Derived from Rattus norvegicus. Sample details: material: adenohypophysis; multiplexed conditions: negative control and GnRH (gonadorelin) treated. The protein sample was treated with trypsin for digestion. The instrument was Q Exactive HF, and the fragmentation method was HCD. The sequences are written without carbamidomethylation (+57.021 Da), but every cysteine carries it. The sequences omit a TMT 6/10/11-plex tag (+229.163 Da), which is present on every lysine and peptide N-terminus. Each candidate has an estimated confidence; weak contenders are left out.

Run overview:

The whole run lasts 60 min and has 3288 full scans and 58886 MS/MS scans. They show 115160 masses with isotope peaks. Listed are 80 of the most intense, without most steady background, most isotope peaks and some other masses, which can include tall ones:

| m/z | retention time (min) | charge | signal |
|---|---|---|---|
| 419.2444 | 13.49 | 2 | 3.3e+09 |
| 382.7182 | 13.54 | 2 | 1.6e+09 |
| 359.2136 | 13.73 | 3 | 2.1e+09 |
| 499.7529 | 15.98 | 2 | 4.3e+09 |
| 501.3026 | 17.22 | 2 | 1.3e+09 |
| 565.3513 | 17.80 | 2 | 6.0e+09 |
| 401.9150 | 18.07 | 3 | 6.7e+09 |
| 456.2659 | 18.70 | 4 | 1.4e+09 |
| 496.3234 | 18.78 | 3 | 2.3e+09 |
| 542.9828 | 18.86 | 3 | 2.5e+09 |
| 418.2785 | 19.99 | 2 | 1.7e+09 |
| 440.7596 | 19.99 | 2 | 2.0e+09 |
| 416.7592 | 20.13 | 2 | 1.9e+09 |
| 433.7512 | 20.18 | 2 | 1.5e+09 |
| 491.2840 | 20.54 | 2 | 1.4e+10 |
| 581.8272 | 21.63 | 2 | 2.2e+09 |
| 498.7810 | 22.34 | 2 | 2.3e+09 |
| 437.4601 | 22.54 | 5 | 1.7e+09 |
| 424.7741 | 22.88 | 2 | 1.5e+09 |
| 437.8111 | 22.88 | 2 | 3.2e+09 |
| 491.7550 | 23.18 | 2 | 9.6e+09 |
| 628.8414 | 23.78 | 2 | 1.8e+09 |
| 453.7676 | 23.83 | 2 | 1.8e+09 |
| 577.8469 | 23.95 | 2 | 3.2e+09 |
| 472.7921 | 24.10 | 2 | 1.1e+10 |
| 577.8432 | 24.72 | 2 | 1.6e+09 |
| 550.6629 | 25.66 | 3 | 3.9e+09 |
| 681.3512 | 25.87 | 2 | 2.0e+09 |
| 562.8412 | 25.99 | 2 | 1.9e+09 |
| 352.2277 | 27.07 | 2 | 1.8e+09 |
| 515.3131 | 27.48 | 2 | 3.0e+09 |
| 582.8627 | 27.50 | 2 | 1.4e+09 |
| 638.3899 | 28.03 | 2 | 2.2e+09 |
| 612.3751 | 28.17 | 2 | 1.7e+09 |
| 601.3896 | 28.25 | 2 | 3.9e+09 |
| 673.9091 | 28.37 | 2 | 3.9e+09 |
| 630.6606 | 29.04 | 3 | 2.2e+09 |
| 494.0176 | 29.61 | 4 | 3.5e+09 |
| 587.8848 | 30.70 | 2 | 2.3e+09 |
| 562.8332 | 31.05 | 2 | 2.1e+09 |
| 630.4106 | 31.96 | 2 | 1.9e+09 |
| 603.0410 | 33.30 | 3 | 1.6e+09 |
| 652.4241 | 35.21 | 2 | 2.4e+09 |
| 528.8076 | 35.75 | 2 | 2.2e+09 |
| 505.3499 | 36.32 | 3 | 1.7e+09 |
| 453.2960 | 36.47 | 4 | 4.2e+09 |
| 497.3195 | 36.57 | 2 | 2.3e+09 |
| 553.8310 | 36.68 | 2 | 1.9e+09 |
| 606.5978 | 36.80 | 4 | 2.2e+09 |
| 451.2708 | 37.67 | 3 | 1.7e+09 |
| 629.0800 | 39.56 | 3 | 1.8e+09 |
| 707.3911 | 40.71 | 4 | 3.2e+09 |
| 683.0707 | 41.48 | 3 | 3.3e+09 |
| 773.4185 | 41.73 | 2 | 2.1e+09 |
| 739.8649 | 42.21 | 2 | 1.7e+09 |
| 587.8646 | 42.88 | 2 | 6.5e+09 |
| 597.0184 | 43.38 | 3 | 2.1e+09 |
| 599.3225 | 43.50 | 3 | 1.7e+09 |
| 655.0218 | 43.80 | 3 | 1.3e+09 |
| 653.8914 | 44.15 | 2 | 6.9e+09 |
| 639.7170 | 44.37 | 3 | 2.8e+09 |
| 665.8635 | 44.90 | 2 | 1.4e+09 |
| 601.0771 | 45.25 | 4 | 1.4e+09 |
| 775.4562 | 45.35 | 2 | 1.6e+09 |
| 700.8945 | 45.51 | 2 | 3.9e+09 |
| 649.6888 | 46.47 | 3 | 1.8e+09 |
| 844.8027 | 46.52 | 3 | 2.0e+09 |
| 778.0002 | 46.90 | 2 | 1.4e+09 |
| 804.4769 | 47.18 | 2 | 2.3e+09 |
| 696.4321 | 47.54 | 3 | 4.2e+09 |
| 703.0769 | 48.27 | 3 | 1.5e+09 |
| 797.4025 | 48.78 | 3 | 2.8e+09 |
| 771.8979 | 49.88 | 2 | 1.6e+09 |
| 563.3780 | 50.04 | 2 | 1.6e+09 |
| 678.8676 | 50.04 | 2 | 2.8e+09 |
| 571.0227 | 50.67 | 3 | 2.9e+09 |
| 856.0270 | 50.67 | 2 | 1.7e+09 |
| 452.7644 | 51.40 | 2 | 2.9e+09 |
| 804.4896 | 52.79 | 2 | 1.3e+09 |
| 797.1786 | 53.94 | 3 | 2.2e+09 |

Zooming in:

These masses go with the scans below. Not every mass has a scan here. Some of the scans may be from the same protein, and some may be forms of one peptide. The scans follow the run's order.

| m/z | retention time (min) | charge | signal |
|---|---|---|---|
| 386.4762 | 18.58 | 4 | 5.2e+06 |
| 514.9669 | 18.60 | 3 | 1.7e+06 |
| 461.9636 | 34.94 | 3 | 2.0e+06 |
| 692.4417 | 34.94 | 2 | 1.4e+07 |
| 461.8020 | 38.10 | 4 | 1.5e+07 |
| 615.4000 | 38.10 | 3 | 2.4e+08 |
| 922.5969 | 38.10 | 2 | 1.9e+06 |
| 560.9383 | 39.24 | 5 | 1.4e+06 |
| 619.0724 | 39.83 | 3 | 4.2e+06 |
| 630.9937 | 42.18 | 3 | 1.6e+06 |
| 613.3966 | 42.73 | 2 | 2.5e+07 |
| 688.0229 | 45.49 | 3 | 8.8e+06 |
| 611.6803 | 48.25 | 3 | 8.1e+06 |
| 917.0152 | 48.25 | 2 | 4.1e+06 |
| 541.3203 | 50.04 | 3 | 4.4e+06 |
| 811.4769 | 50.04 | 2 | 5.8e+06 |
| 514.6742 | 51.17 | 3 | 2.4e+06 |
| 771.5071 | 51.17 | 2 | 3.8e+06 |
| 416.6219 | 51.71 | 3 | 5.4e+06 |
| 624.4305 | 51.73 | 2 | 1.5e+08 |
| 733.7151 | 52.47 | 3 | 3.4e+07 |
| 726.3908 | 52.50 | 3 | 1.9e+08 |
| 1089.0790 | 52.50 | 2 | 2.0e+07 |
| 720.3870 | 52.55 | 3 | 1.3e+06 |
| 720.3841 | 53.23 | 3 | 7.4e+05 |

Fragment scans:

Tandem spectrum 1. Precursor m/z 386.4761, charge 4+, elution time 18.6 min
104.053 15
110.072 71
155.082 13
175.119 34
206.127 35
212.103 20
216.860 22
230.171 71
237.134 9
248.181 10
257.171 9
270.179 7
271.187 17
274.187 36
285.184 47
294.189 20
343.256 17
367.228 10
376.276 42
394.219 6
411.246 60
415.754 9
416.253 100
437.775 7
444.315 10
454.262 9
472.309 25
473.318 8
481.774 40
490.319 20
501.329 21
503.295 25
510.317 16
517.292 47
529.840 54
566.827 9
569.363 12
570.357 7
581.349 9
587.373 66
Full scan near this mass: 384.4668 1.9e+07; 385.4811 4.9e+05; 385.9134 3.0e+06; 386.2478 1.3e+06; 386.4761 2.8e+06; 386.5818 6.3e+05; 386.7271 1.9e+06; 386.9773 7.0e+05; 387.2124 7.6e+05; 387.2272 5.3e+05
Proposed peptide: KEDMAVHVR
Chance of being right: 99%
From: E3 ubiquitin-protein ligase HUWE1 (Huwe1, P51593)
Identified fragments: imm M at 104.053; imm H at 110.072; y1+ at 175.119; y3++ at 206.127; cleaved tag at 230.171; internal-VH at 237.134; y2+ at 274.187; y3-NH3+ at 394.219; y3+ at 411.246; b3++ at 416.253; b4++ at 481.774; y4+ at 510.317; b5++ at 517.292; b6++ at 566.827; y5+ at 581.349

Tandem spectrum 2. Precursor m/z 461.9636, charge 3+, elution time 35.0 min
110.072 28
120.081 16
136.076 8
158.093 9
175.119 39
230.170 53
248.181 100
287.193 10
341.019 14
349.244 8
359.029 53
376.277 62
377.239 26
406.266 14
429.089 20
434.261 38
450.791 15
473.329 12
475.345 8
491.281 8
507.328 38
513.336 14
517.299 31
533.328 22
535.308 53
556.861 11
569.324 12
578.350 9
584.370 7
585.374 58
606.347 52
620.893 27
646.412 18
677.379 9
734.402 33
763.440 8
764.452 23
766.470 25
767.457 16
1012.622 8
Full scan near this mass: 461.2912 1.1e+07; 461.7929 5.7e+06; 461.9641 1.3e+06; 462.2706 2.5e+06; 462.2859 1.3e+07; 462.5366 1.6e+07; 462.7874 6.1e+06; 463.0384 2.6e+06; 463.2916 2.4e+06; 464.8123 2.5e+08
Proposed peptide: GPNAVQLVK
Chance of being right: 90%
From: E3 ubiquitin-protein ligase HUWE1 (Huwe1, P51593)
Identified fragments: cleaved tag at 230.170; b1+ at 287.193; y1+ at 376.277; y2+ at 475.345; b4+ at 569.324

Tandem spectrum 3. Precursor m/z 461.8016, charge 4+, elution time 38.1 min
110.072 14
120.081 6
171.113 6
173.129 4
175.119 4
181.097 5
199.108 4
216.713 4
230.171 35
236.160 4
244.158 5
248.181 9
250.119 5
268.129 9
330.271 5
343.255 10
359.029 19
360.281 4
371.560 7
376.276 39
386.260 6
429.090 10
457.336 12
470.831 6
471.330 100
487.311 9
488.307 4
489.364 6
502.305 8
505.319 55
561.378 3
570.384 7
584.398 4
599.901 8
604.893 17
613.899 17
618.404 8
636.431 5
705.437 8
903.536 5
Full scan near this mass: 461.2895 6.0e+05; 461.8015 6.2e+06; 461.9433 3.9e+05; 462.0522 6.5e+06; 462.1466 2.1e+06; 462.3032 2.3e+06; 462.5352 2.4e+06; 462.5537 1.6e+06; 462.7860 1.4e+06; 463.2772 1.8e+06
Proposed peptide: IQLKPTSIEK
Chance of being right: 99%
From: Mannose-1-phosphate guanylyltransferase catalytic subunit beta (Gmppb, A6I329)
Identified fragments: internal-PT-CO at 171.113; internal-PT-H2O at 181.097; internal-PT at 199.108; cleaved tag at 230.171; y2-H2O++ at 244.158; b1+ at 343.255; y1+ at 376.276; b4++ at 471.330; y2-H2O+ at 487.311; y2+ at 505.319; b6-H2O++ at 561.378; b6++ at 570.384; b3+ at 584.398; b7-H2O++ at 604.893; b7++ at 613.899; y3+ at 618.404; y4+ at 705.437; y6+ at 903.536

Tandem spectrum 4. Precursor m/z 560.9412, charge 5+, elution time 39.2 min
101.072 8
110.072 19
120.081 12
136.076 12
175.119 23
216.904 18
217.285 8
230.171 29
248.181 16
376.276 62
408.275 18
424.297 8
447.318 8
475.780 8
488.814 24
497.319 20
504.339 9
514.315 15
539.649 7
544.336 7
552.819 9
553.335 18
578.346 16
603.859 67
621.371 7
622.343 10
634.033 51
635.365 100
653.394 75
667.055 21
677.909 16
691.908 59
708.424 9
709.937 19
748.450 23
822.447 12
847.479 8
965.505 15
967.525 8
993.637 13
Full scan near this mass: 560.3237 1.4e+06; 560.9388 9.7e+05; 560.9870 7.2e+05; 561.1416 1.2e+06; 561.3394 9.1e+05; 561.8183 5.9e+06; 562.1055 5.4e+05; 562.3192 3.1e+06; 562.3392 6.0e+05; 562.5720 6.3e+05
Proposed peptide: DLKPN(deam)GANILVTEENKK
Chance of being right: 95%
From: E3 ubiquitin-protein ligase HUWE1 (Huwe1, P51593)
Identified fragments: cleaved tag at 230.171; y1+ at 376.276; b3++ at 408.275; y3++ at 424.297; y4++ at 488.814; b5++ at 514.315; y5-H2O++ at 544.336; y5++ at 553.335; b7++ at 578.346; y6++ at 603.859; b8++ at 635.365; y7++ at 653.394; b9++ at 691.908; y8++ at 709.937; b10++ at 748.450

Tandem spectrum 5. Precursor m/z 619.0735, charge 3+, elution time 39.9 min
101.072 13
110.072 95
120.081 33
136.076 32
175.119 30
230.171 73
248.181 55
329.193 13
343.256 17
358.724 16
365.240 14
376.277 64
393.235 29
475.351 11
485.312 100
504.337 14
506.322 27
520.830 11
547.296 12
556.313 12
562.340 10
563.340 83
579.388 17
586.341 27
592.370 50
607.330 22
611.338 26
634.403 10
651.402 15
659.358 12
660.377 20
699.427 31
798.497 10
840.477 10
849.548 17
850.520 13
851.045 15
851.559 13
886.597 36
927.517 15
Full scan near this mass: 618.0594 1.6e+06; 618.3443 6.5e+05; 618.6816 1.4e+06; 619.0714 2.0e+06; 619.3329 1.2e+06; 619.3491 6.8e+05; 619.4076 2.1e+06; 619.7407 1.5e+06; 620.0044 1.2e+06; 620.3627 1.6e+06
Proposed peptide: IKGPN(deam)AVQLVK
Chance of being right: 98%
From: E3 ubiquitin-protein ligase HUWE1 (Huwe1, P51593)
Identified fragments: imm Q at 101.072; cleaved tag at 230.171; b1+ at 343.256; y1+ at 376.277; y2+ at 475.351; b5++ at 485.312; b6++ at 520.830; b8++ at 634.403; y6+ at 886.597

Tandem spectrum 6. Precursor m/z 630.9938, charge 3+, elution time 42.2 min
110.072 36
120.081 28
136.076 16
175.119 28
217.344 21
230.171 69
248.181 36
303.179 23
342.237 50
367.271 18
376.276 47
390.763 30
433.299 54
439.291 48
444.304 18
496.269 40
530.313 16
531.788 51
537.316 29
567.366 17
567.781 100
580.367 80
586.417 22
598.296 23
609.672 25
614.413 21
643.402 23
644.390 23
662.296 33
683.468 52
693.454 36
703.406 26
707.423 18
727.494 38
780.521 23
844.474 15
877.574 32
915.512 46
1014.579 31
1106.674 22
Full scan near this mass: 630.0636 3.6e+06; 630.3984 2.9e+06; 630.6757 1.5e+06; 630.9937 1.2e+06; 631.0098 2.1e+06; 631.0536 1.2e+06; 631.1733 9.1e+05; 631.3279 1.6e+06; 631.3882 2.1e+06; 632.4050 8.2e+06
Proposed peptide: AIAMSLGQDIPM(ox)DQR
Chance of being right: 90%
From: E3 ubiquitin-protein ligase HUWE1 (Huwe1, P51593)
Identified fragments: y1+ at 175.119; cleaved tag at 230.171; y2+ at 303.179; y5-CH4SO+ at 598.296; y5+ at 662.296; b5+ at 703.406

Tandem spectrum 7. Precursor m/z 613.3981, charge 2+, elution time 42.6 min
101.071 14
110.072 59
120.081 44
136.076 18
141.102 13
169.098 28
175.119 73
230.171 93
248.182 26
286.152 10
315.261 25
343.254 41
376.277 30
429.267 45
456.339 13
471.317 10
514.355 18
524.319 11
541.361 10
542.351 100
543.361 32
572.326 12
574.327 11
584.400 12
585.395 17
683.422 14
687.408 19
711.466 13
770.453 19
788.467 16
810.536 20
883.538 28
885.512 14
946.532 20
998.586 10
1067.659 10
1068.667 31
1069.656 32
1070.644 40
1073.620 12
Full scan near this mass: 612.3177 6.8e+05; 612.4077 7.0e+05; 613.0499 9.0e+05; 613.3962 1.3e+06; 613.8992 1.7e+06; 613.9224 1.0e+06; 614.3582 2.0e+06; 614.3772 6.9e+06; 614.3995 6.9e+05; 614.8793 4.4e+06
Proposed peptide: ILSPAVLQR
Chance of being right: 99%
From: Mannose-1-phosphate guanylyltransferase catalytic subunit beta (Gmppb, A6I329)
Identified fragments: imm Q at 101.071; y1+ at 175.119; cleaved tag at 230.171; y2-NH3+ at 286.152; a1+ at 315.261; b1+ at 343.254; b2+ at 456.339; y6+ at 683.422; b5+ at 711.466; y7+ at 770.453; b6+ at 810.536; y8+ at 883.538

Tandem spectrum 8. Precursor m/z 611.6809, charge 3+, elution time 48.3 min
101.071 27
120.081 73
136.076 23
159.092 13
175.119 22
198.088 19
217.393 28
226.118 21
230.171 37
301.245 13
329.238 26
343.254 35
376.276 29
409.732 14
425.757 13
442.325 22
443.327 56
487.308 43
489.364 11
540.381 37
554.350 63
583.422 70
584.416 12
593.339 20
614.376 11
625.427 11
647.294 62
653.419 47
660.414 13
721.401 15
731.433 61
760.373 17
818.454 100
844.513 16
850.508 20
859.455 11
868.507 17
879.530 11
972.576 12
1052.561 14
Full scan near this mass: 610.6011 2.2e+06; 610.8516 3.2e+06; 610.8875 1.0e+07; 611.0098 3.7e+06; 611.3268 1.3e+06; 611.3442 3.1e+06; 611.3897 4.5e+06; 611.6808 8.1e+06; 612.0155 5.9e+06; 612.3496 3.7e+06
Proposed peptide: LPGGVQSFPQFSALR
Chance of being right: 99%
From: E3 ubiquitin-protein ligase HUWE1 (Huwe1, P51593)
Identified fragments: imm Q at 101.071; imm F at 120.081; y1+ at 175.119; cleaved tag at 230.171; b1+ at 343.254; y7++ at 409.732; b4+ at 554.350; y5+ at 593.339; a5+ at 625.427; b5+ at 653.419; y6+ at 721.401; y7+ at 818.454; b7-H2O+ at 850.508; b7+ at 868.507; y9+ at 1052.561

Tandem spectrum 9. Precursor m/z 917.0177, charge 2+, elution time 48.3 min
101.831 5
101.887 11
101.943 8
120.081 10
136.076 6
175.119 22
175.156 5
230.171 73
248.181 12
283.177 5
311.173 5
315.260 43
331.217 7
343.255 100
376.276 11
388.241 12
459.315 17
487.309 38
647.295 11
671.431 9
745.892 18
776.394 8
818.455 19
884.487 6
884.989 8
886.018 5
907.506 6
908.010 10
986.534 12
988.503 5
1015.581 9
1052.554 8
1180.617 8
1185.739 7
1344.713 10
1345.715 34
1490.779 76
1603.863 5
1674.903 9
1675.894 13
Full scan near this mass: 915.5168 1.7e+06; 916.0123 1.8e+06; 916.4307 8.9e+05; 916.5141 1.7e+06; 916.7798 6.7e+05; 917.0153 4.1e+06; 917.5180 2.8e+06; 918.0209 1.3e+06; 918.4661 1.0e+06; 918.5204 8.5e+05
The same neutral mass as scan 8, at another charge and at about the same time. The peaks in common include that scan's b1+, y1+, y7+ and y9+.
Proposed peptide: LPGGVQSFPQFSALR
Chance of being right: 90%
From: E3 ubiquitin-protein ligase HUWE1 (Huwe1, P51593)
Identified fragments: imm F at 120.081; y1+ at 175.119; cleaved tag at 230.171; internal-PGGV at 311.173; a1+ at 315.260; b1+ at 343.255; y14++ at 745.892; y7+ at 818.455; prec-H2O++ at 908.010; b8+ at 1015.581; y9+ at 1052.554; y10+ at 1180.617; y14+ at 1490.779

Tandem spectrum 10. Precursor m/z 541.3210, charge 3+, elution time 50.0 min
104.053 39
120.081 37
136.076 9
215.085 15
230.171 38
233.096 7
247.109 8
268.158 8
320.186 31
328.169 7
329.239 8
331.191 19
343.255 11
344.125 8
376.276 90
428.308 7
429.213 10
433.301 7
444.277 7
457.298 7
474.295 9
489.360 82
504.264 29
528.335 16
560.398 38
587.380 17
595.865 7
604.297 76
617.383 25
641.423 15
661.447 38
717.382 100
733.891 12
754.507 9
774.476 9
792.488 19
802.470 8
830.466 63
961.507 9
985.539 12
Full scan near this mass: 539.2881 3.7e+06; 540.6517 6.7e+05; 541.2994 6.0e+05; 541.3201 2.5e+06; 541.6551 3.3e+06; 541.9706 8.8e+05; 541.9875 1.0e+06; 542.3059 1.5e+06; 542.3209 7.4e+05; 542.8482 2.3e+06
Proposed peptide: VCDLIMTAIK
Chance of being right: 99%
From: E3 ubiquitin-protein ligase HUWE1 (Huwe1, P51593)
Identified fragments: imm M at 104.053; internal-MT-H2O at 215.085; cleaved tag at 230.171; internal-MT at 233.096; b1+ at 329.239; y1+ at 376.276; y2+ at 489.360; y3+ at 560.398; b3+ at 604.297; y4+ at 661.447; b4+ at 717.382; y5-H2O+ at 774.476; y5+ at 792.488; a5+ at 802.470; b5+ at 830.466; b6+ at 961.507

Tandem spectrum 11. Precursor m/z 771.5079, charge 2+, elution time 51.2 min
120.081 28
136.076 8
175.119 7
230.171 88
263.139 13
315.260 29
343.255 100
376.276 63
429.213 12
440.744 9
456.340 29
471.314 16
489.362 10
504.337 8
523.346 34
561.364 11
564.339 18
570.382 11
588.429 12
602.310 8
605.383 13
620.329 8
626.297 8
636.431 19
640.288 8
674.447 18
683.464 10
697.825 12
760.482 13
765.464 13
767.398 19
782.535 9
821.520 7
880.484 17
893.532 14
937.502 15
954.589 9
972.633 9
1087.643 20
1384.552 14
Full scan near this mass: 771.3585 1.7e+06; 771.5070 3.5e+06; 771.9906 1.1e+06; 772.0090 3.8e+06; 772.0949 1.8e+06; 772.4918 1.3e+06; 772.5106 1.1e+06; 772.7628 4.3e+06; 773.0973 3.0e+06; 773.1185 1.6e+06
Proposed peptide: LQVLVGDVLK
Chance of being right: 99%
From: rRNA adenine N(6)-methyltransferase (Dimt1, B0BN90)
Identified fragments: cleaved tag at 230.171; a1+ at 315.260; b1+ at 343.255; y1+ at 376.276; b2+ at 471.314; y2+ at 489.362; b3+ at 570.382; y3+ at 588.429; b4+ at 683.464; y5+ at 760.482; b5+ at 782.535; b7+ at 954.589; y7+ at 972.633

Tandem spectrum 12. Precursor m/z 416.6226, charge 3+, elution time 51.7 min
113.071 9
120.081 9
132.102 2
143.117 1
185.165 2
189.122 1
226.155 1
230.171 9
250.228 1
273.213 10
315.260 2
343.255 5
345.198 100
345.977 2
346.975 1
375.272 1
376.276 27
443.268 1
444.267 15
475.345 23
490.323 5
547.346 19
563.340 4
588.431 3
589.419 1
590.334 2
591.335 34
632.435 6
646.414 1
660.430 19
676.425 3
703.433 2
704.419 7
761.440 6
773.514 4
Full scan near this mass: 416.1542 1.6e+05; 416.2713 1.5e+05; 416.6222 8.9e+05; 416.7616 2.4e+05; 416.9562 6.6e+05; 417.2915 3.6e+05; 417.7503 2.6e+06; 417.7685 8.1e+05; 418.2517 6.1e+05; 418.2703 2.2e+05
Proposed peptide: LFGLLVK
Chance of being right: 99%
From: E3 ubiquitin-protein ligase HUWE1 (Huwe1, P51593) (or a close relative)
Identified fragments: imm F at 120.081; cleaved tag at 230.171; a1+ at 315.260; b1+ at 343.255; y1+ at 376.276; y2+ at 475.345; b2+ at 490.323; b3+ at 547.346; y3+ at 588.431; a4+ at 632.435; b4+ at 660.430; b5+ at 773.514

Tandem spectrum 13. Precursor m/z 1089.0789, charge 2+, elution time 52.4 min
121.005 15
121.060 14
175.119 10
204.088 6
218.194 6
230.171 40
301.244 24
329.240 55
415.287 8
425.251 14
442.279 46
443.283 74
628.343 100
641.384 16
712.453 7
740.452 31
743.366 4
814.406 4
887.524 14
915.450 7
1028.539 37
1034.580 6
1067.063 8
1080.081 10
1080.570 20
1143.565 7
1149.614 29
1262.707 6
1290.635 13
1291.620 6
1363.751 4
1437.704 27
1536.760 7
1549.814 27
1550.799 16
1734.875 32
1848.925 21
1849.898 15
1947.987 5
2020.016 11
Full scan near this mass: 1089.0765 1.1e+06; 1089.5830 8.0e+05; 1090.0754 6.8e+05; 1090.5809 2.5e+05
Proposed peptide: VNPTVFFDITADGEPLGR
Chance of being right: 99%
From: Peptidyl-prolyl cis-trans isomerase A (Ppia, P10111)
Identified fragments: y1+ at 175.119; cleaved tag at 230.171; a1+ at 301.244; b1+ at 329.240; a2+ at 415.287; y4-NH3+ at 425.251; y4+ at 442.279; b2+ at 443.283; y6+ at 628.343; b4+ at 641.384; a5+ at 712.453; b5+ at 740.452; y7+ at 743.366; y8+ at 814.406; b6+ at 887.524; y9+ at 915.450; y10+ at 1028.539; b7+ at 1034.580; prec-H2O++ at 1080.081; prec-NH3++ at 1080.570; y11+ at 1143.565; b8+ at 1149.614; b9+ at 1262.707; y12+ at 1290.635; b10+ at 1363.751; y13+ at 1437.704; y14+ at 1536.760; b12+ at 1549.814; y16+ at 1734.875; y17+ at 1848.925

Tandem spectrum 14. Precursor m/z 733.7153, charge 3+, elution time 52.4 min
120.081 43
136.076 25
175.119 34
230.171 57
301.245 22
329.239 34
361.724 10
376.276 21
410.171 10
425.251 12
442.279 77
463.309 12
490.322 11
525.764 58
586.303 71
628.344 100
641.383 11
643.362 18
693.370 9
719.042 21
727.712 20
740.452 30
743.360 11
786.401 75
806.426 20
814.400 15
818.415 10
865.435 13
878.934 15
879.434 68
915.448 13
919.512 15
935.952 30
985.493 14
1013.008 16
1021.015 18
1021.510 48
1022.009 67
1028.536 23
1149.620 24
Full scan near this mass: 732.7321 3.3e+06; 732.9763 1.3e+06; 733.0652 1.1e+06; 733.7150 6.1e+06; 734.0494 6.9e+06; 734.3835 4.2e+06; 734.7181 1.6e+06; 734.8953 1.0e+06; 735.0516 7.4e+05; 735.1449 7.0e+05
Against scan 13, this peptide measures about 21.98 Da heavier. The peaks in common include scan 13's b5+, y1+, y4+, y6+, y7+, y8+, y9+ and y10+.
Proposed peptide: VNPTVFFDITADGEPLGR and a sodium ion in place of a proton (+21.982 Da), position not fixed by the fragments
Chance of being right: 90%
From: Peptidyl-prolyl cis-trans isomerase A (Ppia, P10111)
Identified fragments: imm F at 120.081; y1+ at 175.119; cleaved tag at 230.171; a1+ at 301.245; b1+ at 329.239; y4-NH3+ at 425.251; y4+ at 442.279; y6+ at 628.344; b4+ at 641.383; prec-H2O+++ at 727.712; b5+ at 740.452; y7+ at 743.360; y8+ at 814.400; y16++ at 878.934; y9+ at 915.448; y17++ at 935.952; y10+ at 1028.536

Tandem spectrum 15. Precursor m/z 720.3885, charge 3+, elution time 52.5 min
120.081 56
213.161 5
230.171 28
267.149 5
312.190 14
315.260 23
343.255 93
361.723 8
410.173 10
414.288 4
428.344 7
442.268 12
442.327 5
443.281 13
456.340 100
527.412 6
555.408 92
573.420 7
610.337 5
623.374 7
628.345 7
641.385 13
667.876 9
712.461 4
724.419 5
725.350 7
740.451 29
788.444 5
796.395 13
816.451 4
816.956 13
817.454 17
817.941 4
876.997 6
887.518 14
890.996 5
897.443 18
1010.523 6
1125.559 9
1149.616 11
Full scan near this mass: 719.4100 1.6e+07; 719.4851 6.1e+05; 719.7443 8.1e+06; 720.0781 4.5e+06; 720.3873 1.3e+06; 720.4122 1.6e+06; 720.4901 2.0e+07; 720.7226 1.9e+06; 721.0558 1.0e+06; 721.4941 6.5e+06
Compared with scan 13, the neutral mass is about 18.00 Da lighter. Recurring here: scan 13's b2+, b4+, b5+, b6+, b8+ and y6+. Moved by the same mass: scan 13's y7+ to 725.350, y8+ to 796.395, y9+ to 897.443, y10+ to 1010.523, y11+ to 1125.559.
Proposed peptide: VNPTVFFDITAD(-h2o)GEPLGR
Chance of being right: 70%
Competing matches: VNPTVFFDITADGE(-h2o)PLGR 15%
From: Peptidyl-prolyl cis-trans isomerase A (Ppia, P10111)
Identified fragments under the best match: imm F at 120.081; cleaved tag at 230.171; internal-FFD at 410.173; b2+ at 443.281; y6-H2O+ at 610.337; b4-H2O+ at 623.374; y6+ at 628.345; b4+ at 641.385; a5+ at 712.461; y7+ at 725.350; b5+ at 740.451; y8+ at 796.395; b6+ at 887.518; y9+ at 897.443; y10+ at 1010.523; y11+ at 1125.559; b8+ at 1149.616

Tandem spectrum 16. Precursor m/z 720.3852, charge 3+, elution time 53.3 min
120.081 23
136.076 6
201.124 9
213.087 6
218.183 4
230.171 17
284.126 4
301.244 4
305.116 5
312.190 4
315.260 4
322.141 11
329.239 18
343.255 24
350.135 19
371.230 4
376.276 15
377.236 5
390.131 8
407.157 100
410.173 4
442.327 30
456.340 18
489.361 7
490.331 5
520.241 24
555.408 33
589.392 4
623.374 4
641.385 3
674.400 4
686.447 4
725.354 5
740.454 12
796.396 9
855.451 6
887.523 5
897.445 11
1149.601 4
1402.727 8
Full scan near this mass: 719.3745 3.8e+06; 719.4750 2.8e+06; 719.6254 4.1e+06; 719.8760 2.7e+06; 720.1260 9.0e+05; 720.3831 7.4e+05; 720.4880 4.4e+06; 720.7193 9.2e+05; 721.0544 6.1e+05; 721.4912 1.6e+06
Proposed peptide: VNPTVFFDITAD(-h2o)GEPLGR
Chance of being right: 20%
Competing matches: VNPTVFFDITADGE(-h2o)PLGR 15%
From: Peptidyl-prolyl cis-trans isomerase A (Ppia, P10111), if the peptide is right
Identified fragments under the best match: imm F at 120.081; cleaved tag at 230.171; internal-GEP at 284.126; a1+ at 301.244; b1+ at 329.239; internal-FFD at 410.173; b4-H2O+ at 623.374; b4+ at 641.385; y7+ at 725.354; b5+ at 740.454; y8+ at 796.396; b6+ at 887.523; y9+ at 897.445; b8+ at 1149.601

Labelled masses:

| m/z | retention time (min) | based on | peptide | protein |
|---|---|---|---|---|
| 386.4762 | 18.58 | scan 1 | KEDMAVHVR | Huwe1 |
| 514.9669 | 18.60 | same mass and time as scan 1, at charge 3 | KEDMAVHVR | Huwe1 |
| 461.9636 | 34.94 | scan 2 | GPNAVQLVK | Huwe1 |
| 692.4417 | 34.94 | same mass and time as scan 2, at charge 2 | GPNAVQLVK | Huwe1 |
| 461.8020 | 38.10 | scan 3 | IQLKPTSIEK | Gmppb |
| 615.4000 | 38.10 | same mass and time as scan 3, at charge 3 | IQLKPTSIEK | Gmppb |
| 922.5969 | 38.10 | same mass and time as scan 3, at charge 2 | IQLKPTSIEK | Gmppb |
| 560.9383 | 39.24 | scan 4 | DLKPN(deam)GANILVTEENKK | Huwe1 |
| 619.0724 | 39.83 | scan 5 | IKGPN(deam)AVQLVK | Huwe1 |
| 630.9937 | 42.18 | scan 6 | AIAMSLGQDIPM(ox)DQR | Huwe1 |
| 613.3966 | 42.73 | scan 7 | ILSPAVLQR | Gmppb |
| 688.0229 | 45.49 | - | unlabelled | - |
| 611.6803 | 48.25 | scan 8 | LPGGVQSFPQFSALR | Huwe1 |
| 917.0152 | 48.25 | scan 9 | LPGGVQSFPQFSALR | Huwe1 |
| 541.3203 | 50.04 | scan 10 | VCDLIMTAIK | Huwe1 |
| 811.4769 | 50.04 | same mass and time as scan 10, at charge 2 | VCDLIMTAIK | Huwe1 |
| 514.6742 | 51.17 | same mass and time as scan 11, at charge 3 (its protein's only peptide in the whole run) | LQVLVGDVLK | Dimt1 (rests on one peptide) |
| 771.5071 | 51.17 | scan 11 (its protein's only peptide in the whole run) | LQVLVGDVLK | Dimt1 (rests on one peptide) |
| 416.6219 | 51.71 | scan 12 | LFGLLVK | Huwe1 (or a close relative) |
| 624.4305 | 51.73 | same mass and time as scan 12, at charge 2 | LFGLLVK | Huwe1 (or a close relative) |
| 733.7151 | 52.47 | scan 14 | VNPTVFFDITADGEPLGR and a sodium ion in place of a proton (+21.982 Da), position not fixed by the fragments | Ppia |
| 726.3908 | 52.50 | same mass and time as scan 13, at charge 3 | VNPTVFFDITADGEPLGR | Ppia |
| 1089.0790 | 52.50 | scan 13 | VNPTVFFDITADGEPLGR | Ppia |
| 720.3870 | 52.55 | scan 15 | VNPTVFFDITAD(-h2o)GEPLGR (site uncertain) | Ppia |
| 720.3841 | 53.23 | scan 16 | VNPTVFFDITAD(-h2o)GEPLGR (only a guess) | Ppia, if the peptide is right |

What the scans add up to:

- Scans 1, 2, 4, 5, 6, 8, 9, 10 and 12: 8 peptides of E3 ubiquitin-protein ligase HUWE1 (Huwe1, P51593). These scans cover residues 1142-1148, 1302-1316, 1454-1468, 1537-1546, 1992-2002, 4094-4102 and 4268-4284 of its 4454 residues. 1 of the peptides could also come from a close relative.
- Scans 3 and 7: 2 peptides of Mannose-1-phosphate guanylyltransferase catalytic subunit beta (Gmppb, A6I329). These scans cover residues 177-195 of its 360 residues.